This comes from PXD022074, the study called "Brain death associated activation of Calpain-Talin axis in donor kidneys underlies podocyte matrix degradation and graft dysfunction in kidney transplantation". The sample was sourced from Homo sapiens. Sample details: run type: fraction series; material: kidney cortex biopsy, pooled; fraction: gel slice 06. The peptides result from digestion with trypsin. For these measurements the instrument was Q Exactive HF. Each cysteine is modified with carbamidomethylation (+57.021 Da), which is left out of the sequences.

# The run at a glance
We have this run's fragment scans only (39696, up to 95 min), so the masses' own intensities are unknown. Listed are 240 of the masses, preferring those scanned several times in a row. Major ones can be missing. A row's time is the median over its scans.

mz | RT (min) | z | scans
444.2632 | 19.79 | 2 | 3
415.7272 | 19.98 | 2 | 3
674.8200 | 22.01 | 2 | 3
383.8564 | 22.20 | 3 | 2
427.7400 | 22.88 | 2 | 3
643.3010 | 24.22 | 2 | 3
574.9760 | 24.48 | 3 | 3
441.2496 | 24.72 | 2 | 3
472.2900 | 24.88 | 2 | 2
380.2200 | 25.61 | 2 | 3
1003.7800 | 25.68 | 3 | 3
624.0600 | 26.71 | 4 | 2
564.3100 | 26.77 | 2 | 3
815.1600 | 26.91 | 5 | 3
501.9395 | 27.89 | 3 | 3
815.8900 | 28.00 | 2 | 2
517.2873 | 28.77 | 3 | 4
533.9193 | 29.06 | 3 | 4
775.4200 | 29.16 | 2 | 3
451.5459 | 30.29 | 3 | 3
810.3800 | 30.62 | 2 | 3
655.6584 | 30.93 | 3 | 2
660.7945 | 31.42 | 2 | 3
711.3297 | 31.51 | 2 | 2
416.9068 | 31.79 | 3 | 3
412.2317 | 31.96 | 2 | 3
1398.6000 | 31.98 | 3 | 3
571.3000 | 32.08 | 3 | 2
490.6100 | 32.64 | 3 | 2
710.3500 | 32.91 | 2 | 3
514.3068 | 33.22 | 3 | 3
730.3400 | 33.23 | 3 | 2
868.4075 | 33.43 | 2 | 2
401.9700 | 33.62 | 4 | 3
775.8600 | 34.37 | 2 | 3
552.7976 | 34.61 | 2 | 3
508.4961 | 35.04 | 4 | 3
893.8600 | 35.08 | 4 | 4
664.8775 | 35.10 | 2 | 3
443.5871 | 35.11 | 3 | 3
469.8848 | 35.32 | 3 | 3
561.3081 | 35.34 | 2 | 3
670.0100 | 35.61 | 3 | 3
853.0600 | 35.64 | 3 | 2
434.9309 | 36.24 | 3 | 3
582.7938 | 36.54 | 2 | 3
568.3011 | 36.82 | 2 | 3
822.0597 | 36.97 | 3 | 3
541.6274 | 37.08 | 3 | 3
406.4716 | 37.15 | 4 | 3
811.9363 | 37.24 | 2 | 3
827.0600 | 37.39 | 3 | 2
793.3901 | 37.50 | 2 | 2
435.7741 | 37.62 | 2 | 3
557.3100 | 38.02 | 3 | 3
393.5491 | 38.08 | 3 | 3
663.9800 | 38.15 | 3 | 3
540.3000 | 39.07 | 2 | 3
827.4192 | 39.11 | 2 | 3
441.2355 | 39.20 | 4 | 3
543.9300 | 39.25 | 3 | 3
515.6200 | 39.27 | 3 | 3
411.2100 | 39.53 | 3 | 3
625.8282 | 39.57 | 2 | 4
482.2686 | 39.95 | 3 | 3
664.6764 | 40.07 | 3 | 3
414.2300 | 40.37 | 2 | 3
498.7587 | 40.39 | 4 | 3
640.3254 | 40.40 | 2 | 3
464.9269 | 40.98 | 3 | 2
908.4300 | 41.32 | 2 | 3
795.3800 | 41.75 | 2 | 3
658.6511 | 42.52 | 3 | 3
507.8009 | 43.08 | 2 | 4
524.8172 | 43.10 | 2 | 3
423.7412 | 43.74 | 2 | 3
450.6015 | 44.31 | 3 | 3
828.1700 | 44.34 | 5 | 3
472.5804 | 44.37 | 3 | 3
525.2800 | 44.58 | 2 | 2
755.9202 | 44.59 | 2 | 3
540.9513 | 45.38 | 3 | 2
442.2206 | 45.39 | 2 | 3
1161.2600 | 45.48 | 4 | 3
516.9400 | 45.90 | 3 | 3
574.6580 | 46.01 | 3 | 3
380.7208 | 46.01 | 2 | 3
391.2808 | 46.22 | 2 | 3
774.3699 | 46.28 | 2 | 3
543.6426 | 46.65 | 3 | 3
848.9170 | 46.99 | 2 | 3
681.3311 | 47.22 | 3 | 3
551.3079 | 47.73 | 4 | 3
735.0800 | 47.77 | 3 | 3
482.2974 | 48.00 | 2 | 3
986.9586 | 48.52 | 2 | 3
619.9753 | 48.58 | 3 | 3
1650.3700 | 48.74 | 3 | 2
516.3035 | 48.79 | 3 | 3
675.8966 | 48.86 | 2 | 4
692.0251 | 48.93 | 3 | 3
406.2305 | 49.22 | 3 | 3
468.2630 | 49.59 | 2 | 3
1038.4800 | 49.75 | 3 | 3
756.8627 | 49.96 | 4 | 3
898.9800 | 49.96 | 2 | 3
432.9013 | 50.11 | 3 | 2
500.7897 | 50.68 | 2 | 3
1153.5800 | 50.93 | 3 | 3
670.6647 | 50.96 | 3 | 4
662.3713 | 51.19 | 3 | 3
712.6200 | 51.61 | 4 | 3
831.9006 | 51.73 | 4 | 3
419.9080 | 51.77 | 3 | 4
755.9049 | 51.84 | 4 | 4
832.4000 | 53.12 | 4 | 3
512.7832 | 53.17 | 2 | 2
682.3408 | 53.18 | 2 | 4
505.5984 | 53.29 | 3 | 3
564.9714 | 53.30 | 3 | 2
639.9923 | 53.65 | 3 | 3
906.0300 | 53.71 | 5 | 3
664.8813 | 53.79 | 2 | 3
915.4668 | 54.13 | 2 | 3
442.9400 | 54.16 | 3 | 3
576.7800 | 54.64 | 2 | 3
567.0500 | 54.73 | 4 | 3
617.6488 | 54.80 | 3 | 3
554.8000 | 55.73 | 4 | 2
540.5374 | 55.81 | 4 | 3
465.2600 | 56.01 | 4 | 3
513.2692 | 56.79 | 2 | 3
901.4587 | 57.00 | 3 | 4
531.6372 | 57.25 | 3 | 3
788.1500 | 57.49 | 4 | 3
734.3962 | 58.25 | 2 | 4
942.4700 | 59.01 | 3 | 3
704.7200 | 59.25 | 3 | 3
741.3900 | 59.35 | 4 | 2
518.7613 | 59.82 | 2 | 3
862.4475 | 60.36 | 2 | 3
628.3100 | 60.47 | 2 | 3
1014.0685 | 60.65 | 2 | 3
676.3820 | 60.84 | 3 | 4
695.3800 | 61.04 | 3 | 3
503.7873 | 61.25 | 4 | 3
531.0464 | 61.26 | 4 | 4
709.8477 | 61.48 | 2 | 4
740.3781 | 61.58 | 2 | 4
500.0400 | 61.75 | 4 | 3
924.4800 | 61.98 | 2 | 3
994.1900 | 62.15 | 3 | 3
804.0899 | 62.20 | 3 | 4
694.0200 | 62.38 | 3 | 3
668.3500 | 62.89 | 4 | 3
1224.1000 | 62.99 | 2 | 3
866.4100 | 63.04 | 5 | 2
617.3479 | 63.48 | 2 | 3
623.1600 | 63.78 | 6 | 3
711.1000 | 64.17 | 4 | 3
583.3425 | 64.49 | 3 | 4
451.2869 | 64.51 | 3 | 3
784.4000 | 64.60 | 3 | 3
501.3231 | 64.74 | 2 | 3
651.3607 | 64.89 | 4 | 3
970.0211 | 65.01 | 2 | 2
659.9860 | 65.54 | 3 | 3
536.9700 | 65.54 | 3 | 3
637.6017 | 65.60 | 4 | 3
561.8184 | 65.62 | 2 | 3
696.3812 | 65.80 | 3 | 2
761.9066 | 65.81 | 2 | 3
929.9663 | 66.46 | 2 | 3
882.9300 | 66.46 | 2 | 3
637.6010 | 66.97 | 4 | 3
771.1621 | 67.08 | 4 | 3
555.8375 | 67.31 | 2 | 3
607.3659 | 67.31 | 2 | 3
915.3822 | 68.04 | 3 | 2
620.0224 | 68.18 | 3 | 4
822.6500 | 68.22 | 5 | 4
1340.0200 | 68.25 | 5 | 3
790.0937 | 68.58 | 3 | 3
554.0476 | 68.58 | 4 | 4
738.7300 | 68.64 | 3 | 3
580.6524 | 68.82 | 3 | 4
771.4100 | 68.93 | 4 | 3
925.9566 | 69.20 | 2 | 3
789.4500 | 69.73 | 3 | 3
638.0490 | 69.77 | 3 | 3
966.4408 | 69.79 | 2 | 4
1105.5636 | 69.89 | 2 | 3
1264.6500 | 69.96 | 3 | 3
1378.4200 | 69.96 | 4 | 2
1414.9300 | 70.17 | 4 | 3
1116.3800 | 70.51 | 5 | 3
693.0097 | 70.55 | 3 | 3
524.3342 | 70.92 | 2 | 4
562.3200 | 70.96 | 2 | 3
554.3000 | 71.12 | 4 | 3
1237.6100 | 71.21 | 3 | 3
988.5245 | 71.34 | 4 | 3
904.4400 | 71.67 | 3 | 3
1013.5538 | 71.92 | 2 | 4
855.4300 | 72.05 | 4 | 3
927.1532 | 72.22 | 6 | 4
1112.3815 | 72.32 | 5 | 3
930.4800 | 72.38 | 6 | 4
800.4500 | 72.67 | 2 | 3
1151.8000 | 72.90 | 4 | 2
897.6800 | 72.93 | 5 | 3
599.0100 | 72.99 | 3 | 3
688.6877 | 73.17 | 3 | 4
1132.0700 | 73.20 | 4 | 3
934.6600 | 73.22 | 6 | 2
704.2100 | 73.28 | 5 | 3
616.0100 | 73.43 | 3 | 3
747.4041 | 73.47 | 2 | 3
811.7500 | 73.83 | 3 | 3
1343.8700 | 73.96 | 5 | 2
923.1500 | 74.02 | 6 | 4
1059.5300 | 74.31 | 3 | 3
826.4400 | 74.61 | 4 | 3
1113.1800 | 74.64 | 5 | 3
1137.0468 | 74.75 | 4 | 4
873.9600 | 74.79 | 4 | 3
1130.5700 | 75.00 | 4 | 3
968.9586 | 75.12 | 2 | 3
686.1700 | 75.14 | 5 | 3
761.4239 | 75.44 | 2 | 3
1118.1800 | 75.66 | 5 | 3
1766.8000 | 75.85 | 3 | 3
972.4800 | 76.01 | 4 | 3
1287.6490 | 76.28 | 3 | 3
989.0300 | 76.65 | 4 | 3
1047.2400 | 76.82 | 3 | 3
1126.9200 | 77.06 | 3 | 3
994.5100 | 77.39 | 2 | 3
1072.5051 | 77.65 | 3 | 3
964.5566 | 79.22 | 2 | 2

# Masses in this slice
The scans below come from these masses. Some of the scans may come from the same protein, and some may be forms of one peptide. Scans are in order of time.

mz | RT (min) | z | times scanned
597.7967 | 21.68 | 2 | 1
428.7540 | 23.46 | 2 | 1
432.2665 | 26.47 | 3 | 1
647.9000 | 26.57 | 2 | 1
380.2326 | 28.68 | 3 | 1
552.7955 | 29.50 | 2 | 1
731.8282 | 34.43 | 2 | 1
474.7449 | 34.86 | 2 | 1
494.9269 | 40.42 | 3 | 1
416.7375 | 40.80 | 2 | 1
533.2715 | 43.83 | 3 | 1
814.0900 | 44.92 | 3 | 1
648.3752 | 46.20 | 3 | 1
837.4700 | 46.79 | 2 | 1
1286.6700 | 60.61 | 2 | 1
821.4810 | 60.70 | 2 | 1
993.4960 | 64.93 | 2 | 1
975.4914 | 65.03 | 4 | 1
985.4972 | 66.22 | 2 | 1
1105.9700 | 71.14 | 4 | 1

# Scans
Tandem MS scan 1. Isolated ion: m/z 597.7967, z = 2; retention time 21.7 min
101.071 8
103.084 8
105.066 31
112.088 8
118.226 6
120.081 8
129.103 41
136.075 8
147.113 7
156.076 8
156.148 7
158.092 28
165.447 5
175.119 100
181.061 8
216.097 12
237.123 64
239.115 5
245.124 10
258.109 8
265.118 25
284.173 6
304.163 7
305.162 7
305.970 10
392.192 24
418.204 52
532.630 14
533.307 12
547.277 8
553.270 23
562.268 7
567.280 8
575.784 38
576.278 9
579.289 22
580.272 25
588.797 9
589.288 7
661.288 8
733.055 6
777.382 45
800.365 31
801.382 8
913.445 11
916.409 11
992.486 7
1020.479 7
Peak identities: 175.12 y1 | 304.16 y2 | 418.20 y3 | 661.29 y5 | 547.28 y8++ | 265.12 b2 | 777.38 b6 | 1020.48 b8 | 158.09 y1-NH3 | 800.37 y6-NH3 | 913.45 y7-NH3 | 237.12 a2 | 992.49 a8 | 588.80 p-H2O++ | 589.29 p-NH3++ | 101.07 immonium Q | 112.09 immonium R-NH3 | 136.08 immonium Y
Sequence: TYIRQDNER (confidence 99%)
Protein: Major vault protein (MVP, Q14764)

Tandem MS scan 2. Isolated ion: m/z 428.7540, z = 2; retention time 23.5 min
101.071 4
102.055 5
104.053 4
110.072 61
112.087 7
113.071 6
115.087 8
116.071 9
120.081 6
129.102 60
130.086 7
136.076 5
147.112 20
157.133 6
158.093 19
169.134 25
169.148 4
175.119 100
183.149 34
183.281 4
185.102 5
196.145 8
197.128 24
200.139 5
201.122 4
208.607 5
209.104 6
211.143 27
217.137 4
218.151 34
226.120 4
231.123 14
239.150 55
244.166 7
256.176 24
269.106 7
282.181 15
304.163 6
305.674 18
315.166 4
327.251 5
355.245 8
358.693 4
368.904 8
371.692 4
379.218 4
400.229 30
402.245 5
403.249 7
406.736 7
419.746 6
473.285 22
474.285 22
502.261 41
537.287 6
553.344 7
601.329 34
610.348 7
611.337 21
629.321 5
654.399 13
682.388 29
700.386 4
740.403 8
Peak identities: 175.12 y1 | 304.16 y2 | 502.26 y4 | 601.33 y5 | 379.22 y6++ | 256.18 b2 | 355.25 b3 | 553.34 b5 | 682.39 b6 | 158.09 y1-NH3 | 740.40 y6-NH3 | 239.15 b2-NH3 | 327.25 a3 | 419.75 p-H2O++ | 102.06 immonium E | 112.09 immonium R-NH3
Sequence: VRVPTER (confidence 98%)
Protein: Phosphatidylinositol 3,4,5-trisphosphate 5-phosphatase 2 (INPPL1, O15357)

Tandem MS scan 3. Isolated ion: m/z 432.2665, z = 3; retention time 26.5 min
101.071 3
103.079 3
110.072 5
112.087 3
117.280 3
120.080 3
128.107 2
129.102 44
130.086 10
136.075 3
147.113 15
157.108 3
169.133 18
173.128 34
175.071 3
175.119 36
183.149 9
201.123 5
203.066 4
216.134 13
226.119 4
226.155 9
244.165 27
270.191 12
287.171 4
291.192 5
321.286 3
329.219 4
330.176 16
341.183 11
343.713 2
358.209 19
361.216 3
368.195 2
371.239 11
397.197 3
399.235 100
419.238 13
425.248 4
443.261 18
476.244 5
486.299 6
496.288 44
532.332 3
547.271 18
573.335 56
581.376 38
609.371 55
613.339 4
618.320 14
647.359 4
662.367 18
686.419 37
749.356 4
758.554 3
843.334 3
Peak identities: 147.11 y1 | 244.17 y2 | 358.21 y3 | 486.30 y4 | 573.34 y5 | 287.17 y5++ | 686.42 y6 | 343.71 y6++ | 270.19 b2 | 399.24 b3 | 496.29 b4 | 609.37 b5 | 129.10 y1-H2O | 130.09 y1-NH3 | 226.16 y2-H2O | 341.18 y3-NH3 | 371.24 a3 | 581.38 a5 | 173.13 internal IS-CO | 201.12 internal IS | 216.13 internal SK | 329.22 internal ISK | 330.18 internal SKN | 443.26 internal ISKN | 112.09 immonium R-NH3
Sequence: RLEPIISKNPK (confidence 99%)
Protein: Aldehyde oxidase (AOX1, Q06278)

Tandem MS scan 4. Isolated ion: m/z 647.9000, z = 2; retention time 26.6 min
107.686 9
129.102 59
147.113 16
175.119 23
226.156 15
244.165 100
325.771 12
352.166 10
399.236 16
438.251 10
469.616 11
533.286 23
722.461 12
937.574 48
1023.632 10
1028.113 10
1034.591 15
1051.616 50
Same neutral mass as scan 3, in a different charge state and at about the same time. Recurring here: scan 3's b3, y1 and y2.
Peak identities: 147.11 y1 | 244.17 y2 | 399.24 b3 | 722.46 b6 | 937.57 b8 | 1051.62 b9 | 129.10 y1-H2O | 226.16 y2-H2O | 1034.59 b9-NH3 | 1023.63 a9
Sequence: RLEPIISKNPK (confidence 90%)
Protein: Aldehyde oxidase (AOX1, Q06278)

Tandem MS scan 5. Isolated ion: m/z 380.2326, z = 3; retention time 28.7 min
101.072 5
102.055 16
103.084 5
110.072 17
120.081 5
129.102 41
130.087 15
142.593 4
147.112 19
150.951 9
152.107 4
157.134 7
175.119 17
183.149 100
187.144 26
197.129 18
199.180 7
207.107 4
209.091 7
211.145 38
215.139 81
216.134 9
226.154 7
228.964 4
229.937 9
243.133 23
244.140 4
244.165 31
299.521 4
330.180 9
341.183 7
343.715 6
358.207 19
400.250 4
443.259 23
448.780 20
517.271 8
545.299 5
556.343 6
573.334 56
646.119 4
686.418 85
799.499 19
Relative to scan 3, this peptide measures about 156.10 Da lighter. Recurring here: that scan's y1, y2, y3, y5, y6 and y6++. Moved by the same mass: that scan's b3 to 243.13 (b2 here).
Peak identities: 147.11 y1 | 244.17 y2 | 358.21 y3 | 573.33 y5 | 686.42 y6 | 343.72 y6++ | 799.50 y7 | 400.25 y7++ | 448.78 y8++ | 299.52 y8+++ | 243.13 b2 | 129.10 y1-H2O | 130.09 y1-NH3 | 226.15 y2-H2O | 341.18 y3-NH3 | 215.14 a2 | 183.15 internal PI-CO | 211.15 internal PI | 216.13 internal SK | 443.26 internal ISKN | 102.06 immonium E
Sequence: LEPIISKNPK (confidence 99%)
Protein: Aldehyde oxidase (AOX1, Q06278)

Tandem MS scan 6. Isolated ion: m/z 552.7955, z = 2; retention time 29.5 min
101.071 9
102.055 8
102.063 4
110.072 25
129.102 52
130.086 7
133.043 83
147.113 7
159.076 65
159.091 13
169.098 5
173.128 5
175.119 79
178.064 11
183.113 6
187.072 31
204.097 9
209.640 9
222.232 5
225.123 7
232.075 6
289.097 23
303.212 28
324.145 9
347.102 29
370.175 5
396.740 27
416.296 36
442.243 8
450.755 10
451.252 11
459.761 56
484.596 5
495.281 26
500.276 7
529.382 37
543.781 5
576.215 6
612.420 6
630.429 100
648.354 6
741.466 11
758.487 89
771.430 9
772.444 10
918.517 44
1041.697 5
Peak identities: 175.12 y1 | 303.21 y2 | 416.30 y3 | 529.38 y4 | 630.43 y5 | 758.49 y6 | 918.52 y7 | 459.76 y7++ | 495.28 y8++ | 187.07 b2 | 347.10 b3 | 612.42 y5-H2O | 741.47 y6-NH3 | 450.76 y7-H2O++ | 451.25 y7-NH3++ | 159.08 a2 | 232.08 internal AC | 289.10 internal CQ | 101.07 immonium Q | 133.04 immonium C(cam)
Sequence: DACQTLLKR (confidence 99%)
Protein: Aldehyde oxidase (AOX1, Q06278)

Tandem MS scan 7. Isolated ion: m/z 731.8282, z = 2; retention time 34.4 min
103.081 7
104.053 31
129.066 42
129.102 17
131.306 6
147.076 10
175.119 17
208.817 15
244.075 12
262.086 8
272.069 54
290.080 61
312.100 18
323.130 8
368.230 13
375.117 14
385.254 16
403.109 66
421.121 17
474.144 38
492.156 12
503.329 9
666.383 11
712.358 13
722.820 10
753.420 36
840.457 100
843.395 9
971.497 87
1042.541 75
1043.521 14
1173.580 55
Peak identities: 503.33 y4 | 666.38 y5 | 753.42 y6 | 840.46 y7 | 971.50 y8 | 1042.54 y9 | 1173.58 y10 | 290.08 b2 | 421.12 b3 | 492.16 b4 | 129.10 y1-H2O | 272.07 b2-H2O | 403.11 b3-H2O | 474.14 b4-H2O | 262.09 a2 | 722.82 p-H2O++ | 104.05 immonium M
Sequence: ECMAMSSYSLRK (confidence 99%)
Protein: Aldehyde oxidase (AOX1, Q06278)

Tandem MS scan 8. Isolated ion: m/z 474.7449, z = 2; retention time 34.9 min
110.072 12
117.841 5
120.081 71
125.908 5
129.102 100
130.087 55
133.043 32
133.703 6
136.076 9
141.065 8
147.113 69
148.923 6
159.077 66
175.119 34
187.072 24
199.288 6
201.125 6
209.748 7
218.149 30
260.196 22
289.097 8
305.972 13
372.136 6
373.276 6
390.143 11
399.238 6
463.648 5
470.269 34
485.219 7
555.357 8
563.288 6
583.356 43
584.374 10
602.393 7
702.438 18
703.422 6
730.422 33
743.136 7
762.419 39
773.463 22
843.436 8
Against scan 6, the neutral mass is about 156.10 Da lighter. Recurring here: scan 6's b2. Shifted by that mass: scan 6's y2 to 147.11 (y1 here), y3 to 260.20 (y2 here), y4 to 373.28 (y3 here), y6 to 602.39 (y5 here), y7 to 762.42 (y6 here).
Peak identities: 147.11 y1 | 260.20 y2 | 373.28 y3 | 602.39 y5 | 762.42 y6 | 187.07 b2 | 129.10 y1-H2O | 130.09 y1-NH3 | 584.37 y5-H2O | 159.08 a2 | 372.14 internal CQT-H2O | 390.14 internal CQT | 133.04 immonium C(cam)
Sequence: DACQTLLK (confidence 98%)
Protein: Aldehyde oxidase (AOX1, Q06278)

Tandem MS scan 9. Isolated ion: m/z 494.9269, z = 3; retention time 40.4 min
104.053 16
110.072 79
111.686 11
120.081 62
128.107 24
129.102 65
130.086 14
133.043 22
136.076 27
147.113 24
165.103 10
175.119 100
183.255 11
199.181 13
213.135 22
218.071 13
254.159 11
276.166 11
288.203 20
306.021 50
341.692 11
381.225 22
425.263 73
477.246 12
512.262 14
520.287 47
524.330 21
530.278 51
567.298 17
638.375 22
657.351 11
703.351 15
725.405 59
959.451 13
Peak identities: 175.12 y1 | 288.20 y2 | 425.26 y3 | 213.14 y3++ | 524.33 y4 | 638.38 y5 | 725.41 y6 | 530.28 b4 | 959.45 b8 | 254.16 y4-NH3++ | 381.23 b3-H2O | 512.26 b4-H2O | 104.05 immonium M | 110.07 immonium H
Sequence: ELRMPMSNVHLR (confidence 99%)
Protein: Aldehyde oxidase (AOX1, Q06278)

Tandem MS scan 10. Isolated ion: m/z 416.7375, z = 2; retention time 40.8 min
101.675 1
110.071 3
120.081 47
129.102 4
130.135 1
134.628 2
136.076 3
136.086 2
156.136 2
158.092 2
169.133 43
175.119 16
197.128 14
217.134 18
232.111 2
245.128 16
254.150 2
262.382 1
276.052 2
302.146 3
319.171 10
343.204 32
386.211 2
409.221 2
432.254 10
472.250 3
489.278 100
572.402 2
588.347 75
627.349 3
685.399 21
Peak identities: 175.12 y1 | 319.17 y3 | 432.25 y4 | 489.28 y5 | 588.35 y6 | 685.40 y7 | 343.20 y7++ | 245.13 b2 | 158.09 y1-NH3 | 302.15 y3-NH3 | 472.25 y5-NH3 | 217.13 a2 | 169.13 internal PV-CO | 197.13 internal PV | 254.15 internal PVG | 120.08 immonium F
Sequence: FPVGLGSR (confidence 99%)
Protein: Aldehyde oxidase (AOX1, Q06278)

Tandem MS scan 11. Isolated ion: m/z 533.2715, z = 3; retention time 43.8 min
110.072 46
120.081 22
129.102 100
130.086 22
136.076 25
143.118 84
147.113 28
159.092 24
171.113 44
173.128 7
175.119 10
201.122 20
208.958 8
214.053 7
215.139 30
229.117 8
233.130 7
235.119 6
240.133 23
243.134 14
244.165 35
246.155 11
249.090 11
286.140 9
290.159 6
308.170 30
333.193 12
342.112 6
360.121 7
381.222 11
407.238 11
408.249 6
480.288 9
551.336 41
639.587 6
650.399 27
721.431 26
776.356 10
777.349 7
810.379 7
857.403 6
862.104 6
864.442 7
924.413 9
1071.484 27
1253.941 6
Peak identities: 147.11 y1 | 333.19 y2 | 810.38 y6 | 924.41 y7 | 1071.48 y8 | 171.11 b2 | 129.10 y1-H2O | 130.09 y1-NH3 | 143.12 a2 | 120.08 immonium F | 136.08 immonium Y | 159.09 immonium W
Sequence: VAVEKFNAENYWK (confidence 99%)
Protein: Aldehyde oxidase (AOX1, Q06278)

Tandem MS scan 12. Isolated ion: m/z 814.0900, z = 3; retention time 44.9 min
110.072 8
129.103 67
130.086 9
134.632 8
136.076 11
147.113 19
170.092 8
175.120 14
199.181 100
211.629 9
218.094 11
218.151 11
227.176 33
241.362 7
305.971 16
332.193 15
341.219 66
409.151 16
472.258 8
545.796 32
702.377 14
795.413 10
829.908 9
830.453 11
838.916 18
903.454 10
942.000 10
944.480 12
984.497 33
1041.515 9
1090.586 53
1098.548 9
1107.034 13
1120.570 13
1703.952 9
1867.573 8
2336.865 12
Peak identities: 147.11 y1 | 218.15 y2 | 332.19 y3 | 702.38 y6 | 1090.59 y9 | 545.80 y9++ | 838.92 y14++ | 984.50 y16++ | 1107.03 y18++ | 227.18 b2 | 341.22 b3 | 472.26 b4 | 1120.57 b9 | 129.10 y1-H2O | 130.09 y1-NH3 | 829.91 y14-H2O++ | 1041.52 y17-NH3++ | 1098.55 y18-NH3++ | 199.18 a2 | 409.15 internal NMY | 136.08 immonium Y
Sequence: IINMYKEIDQTPYKQEINAK isolated at M+1 (confidence 99%)
Protein: Aldehyde oxidase (AOX1, Q06278)

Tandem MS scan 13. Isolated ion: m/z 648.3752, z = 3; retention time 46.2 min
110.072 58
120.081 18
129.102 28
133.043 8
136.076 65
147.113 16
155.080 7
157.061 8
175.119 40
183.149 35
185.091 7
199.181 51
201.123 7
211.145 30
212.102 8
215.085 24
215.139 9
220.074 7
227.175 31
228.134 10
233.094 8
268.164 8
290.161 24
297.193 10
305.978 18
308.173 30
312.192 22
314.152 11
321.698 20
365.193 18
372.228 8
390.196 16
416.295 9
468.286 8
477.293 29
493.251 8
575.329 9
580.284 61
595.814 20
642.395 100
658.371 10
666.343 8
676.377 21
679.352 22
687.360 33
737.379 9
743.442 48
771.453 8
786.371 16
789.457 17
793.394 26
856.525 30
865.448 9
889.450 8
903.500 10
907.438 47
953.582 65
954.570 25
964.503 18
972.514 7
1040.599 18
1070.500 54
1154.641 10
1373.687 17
Peak identities: 175.12 y1 | 416.30 y3 | 642.40 y5 | 321.70 y5++ | 743.44 y6 | 372.23 y6++ | 856.53 y7 | 953.58 y8 | 477.29 y8++ | 1040.60 y9 | 1154.64 y10 | 308.17 b3 | 365.19 b4 | 575.33 b6 | 676.38 b7 | 789.46 b8 | 903.50 b9 | 468.29 y8-H2O++ | 290.16 b3-H2O | 658.37 b7-H2O | 771.45 b8-H2O | 972.51 b10-H2O | 155.08 internal GP | 183.15 internal PL-CO | 185.09 internal SP | 211.15 internal PL | 215.14 internal LT | 228.13 internal LN | 268.16 internal GPL | 312.19 internal PLT | 110.07 immonium H
Sequence: GLHGPLTLNSPLTPEKIR (confidence 99%)
Protein: Aldehyde oxidase (AOX1, Q06278)

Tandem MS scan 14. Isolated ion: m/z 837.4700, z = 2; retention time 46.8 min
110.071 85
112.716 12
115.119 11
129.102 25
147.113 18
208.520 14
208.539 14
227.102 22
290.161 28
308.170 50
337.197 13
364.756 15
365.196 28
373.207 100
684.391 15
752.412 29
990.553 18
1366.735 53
Compared with scan 13, this peptide measures about 269.18 Da lighter. Recurring here: scan 13's b3 and b4. Moved by the same mass: scan 13's y3 to 147.11 (y1 here), y5 to 373.21 (y3 here), y8 to 684.39 (y6 here).
Peak identities: 147.11 y1 | 373.21 y3 | 684.39 y6 | 752.41 y14++ | 308.17 b3 | 365.20 b4 | 129.10 y1-H2O | 290.16 b3-H2O | 337.20 a4 | 227.10 internal PE | 110.07 immonium H
Sequence: GLHGPLTLNSPLTPEK (confidence 90%)
Protein: Aldehyde oxidase (AOX1, Q06278)

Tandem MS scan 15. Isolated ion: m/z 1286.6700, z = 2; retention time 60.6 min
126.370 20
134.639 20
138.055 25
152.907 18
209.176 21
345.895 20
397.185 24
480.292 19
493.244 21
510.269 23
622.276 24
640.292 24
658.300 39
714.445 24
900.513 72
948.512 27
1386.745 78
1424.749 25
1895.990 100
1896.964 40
Peak identities: 714.45 y7 | 900.51 y9 | 1386.75 y15 | 1895.99 y20 | 948.51 y20++ | 658.30 b7-H2O
Sequence: GTSTETVPNANISGGSVVADLNGLAVK isolated at M+1 (confidence 60%)
Protein: Aldehyde oxidase (AOX1, Q06278), if the peptide is right

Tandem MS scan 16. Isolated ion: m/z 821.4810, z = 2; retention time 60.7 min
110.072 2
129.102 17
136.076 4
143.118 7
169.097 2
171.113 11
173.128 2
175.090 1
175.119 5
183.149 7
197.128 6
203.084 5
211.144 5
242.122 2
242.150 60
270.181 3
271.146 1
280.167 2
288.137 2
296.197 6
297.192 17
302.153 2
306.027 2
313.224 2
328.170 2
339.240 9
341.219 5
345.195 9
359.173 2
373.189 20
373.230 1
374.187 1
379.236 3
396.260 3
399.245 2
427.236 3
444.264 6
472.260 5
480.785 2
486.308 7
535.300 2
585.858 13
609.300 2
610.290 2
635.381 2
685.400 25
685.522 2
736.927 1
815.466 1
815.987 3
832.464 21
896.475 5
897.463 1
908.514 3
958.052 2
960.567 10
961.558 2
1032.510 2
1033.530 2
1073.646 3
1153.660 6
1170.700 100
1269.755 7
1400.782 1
Peak identities: 175.12 y1 | 685.40 y7 | 832.46 y8 | 960.57 y9 | 480.79 y9++ | 1073.65 y10 | 1170.70 y11 | 585.86 y11++ | 1269.76 y12 | 635.38 y12++ | 1400.78 y13 | 171.11 b2 | 242.15 b3 | 373.19 b4 | 472.26 b5 | 1153.66 b11 | 143.12 a2 | 345.20 a4 | 444.26 a5 | 175.09 internal AM-CO | 183.15 internal PL-CO | 197.13 internal VP | 203.08 internal AM | 211.14 internal PL | 270.18 internal VGL | 302.15 internal AMV | 328.17 internal MVP | 339.24 internal PLK | 486.31 internal PLKF
Sequence: GLAMVPLKFPVGLGSR (confidence 99%)
Protein: Aldehyde oxidase (AOX1, Q06278)

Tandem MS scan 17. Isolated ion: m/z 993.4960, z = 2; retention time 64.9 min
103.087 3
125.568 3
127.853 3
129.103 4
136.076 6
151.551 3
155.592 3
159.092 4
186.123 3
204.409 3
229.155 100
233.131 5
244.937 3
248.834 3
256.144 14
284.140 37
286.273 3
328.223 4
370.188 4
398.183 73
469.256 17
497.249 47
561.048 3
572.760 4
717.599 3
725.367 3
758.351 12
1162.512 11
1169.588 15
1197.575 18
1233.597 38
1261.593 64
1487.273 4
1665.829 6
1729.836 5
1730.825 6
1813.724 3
Peak identities: 229.16 y2 | 328.22 y3 | 758.35 b6 | 1162.51 b10 | 1261.59 b11 | 497.25 b4-NH3 | 572.76 b10-H2O++ | 233.13 a2 | 1233.60 a11 | 256.14 internal PW-CO | 284.14 internal PW | 398.18 internal PWN | 136.08 immonium Y | 159.09 immonium W
Sequence: M[Oxidation]IPRDEPGSYVPWNVPI (confidence 90%)
Protein: Aldehyde oxidase (AOX1, Q06278)

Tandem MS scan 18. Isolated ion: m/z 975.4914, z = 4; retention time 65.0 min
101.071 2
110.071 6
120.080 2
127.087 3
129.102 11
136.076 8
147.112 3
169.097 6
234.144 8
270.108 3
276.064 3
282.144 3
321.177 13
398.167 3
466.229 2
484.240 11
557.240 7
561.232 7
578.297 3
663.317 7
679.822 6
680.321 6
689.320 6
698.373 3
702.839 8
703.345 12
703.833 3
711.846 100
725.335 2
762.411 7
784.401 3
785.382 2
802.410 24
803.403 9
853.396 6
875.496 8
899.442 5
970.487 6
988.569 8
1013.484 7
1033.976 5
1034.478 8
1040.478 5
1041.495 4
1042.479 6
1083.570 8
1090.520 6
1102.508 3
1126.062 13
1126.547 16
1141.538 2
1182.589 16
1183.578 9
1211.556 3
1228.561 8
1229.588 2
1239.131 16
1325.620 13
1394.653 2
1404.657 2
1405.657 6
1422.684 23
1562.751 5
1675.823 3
Peak identities: 147.11 y1 | 234.14 y2 | 321.18 y3 | 484.24 y4 | 698.37 y6 | 899.44 y8 | 1013.48 y9 | 1141.54 y10 | 1228.56 y11 | 1325.62 y12 | 663.32 y12++ | 1422.68 y13 | 711.85 y13++ | 270.11 b3 | 398.17 b4 | 561.23 b5 | 689.32 b6 | 802.41 b7 | 970.49 b9 | 1083.57 b10 | 679.82 b12++ | 1033.98 b18++ | 1090.52 b19++ | 1126.06 b20++ | 1182.59 b21++ | 1239.13 b22++ | 129.10 y1-H2O | 466.23 y4-H2O | 1211.56 y11-NH3 | 1404.66 y13-H2O | 1405.66 y13-NH3 | 702.84 y13-H2O++ | 703.35 y13-NH3++ | 784.40 b7-H2O | 785.38 b7-NH3 | 127.09 a2 | 169.10 internal PA | 276.06 internal CD | 282.14 internal PPS | 557.24 internal PAICD | 101.07 immonium Q | 110.07 immonium H | 136.08 immonium Y | 680.32 b12++ isotope | 1034.48 b18++ isotope
Sequence: GPDQYKIPAICDMPTELHIALLPPSQNSNTLYSSK (confidence 99%)
Protein: Aldehyde oxidase (AOX1, Q06278)

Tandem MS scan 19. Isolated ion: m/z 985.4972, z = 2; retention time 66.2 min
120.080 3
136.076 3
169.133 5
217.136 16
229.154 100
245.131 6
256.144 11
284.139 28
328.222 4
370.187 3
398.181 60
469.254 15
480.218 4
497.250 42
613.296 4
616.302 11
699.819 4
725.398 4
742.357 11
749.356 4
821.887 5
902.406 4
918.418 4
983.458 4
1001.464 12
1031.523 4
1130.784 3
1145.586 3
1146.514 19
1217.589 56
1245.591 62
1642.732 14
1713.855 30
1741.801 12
Relative to scan 17, this peptide measures about 16.00 Da lighter. The peaks in common include that scan's y2 and y3. Shifted by that mass: scan 17's b6 to 742.36, b10 to 1146.51, b11 to 1245.59.
Peak identities: 229.15 y2 | 328.22 y3 | 725.40 y6 | 245.13 b2 | 742.36 b6 | 983.46 b9 | 1146.51 b10 | 1245.59 b11 | 821.89 b14++ | 217.14 a2 | 1217.59 a11 | 256.14 internal PW-CO | 284.14 internal PW | 398.18 internal PWN | 497.25 internal VPWN | 136.08 immonium Y
Sequence: MIPRDEPGSYVPWNVPI (confidence 90%)
Protein: Aldehyde oxidase (AOX1, Q06278)

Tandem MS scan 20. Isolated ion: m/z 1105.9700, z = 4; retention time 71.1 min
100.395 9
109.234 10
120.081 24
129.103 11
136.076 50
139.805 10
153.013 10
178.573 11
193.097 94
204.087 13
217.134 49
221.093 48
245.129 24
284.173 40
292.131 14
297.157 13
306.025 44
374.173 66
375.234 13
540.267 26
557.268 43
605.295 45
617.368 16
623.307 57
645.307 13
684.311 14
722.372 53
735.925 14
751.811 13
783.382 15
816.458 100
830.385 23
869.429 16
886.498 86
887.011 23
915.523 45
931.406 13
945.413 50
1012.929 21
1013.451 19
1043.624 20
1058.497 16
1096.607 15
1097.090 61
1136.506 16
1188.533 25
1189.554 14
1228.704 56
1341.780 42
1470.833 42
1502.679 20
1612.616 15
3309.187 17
Peak identities: 284.17 y2 | 557.27 y5 | 830.39 y7 | 945.41 y8 | 1058.50 y9 | 1502.68 y13 | 931.41 y17++ | 1012.93 y18++ | 221.09 b2 | 1612.62 b14 | 129.10 y1-H2O | 193.10 a2 | 292.13 internal YGA | 374.17 internal PFE | 120.08 immonium F | 136.08 immonium Y
Sequence: GYESDMN[Deamidated]WEKGEGQPFEYFVYGAACSEVEIDCLTGDHK isolated at M+2 (confidence 60%); else GYESDMNWEKGEGQ[Deamidated]PFEYFVYGAACSEVEIDCLTGDHK isolated at M+2 (confidence 15%); else GYESDMNWEKGEGQPFEYFVYGAACSEVEIDCLTGDHK isolated at M+3 (confidence 15%)
Protein: Aldehyde oxidase (AOX1, Q06278)

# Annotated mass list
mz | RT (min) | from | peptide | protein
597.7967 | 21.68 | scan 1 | TYIRQDNER | MVP
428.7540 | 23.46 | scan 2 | VRVPTER | INPPL1
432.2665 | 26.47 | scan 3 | RLEPIISKNPK | AOX1
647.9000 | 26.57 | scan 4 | RLEPIISKNPK | AOX1
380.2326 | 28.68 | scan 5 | LEPIISKNPK | AOX1
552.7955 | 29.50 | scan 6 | DACQTLLKR | AOX1
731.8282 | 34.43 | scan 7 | ECMAMSSYSLRK | AOX1
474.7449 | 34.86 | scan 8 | DACQTLLK | AOX1
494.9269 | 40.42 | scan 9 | ELRMPMSNVHLR | AOX1
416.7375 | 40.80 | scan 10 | FPVGLGSR | AOX1
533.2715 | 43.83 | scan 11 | VAVEKFNAENYWK | AOX1
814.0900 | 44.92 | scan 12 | IINMYKEIDQTPYKQEINAK isolated at M+1 | AOX1
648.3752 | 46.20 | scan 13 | GLHGPLTLNSPLTPEKIR | AOX1
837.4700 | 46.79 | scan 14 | GLHGPLTLNSPLTPEK | AOX1
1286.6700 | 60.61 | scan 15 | GTSTETVPNANISGGSVVADLNGLAVK isolated at M+1 (uncertain) | AOX1, if the peptide is right
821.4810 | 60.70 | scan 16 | GLAMVPLKFPVGLGSR | AOX1
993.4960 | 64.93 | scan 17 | M[Oxidation]IPRDEPGSYVPWNVPI | AOX1
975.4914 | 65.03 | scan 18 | GPDQYKIPAICDMPTELHIALLPPSQNSNTLYSSK | AOX1
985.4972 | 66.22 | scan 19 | MIPRDEPGSYVPWNVPI | AOX1
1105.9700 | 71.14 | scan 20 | GYESDMN[Deamidated]WEKGEGQPFEYFVYGAACSEVEIDCLTGDHK isolated at M+2 (uncertain) | AOX1

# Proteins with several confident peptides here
- Scans 3, 4, 5, 6, 7, 8, 9, 10, 11, 12, 13, 14, 16, 17, 18, 19 and 20: 15 peptides of Aldehyde oxidase (AOX1, Q06278). These scans cover residues 952-971, 979-1003, 1006-1021, 1062-1073, 1101-1119, 1144-1181, 1232-1266, 1295-1312 and 1322-1338 of its 1338 residues. Scan 15 may belong here too.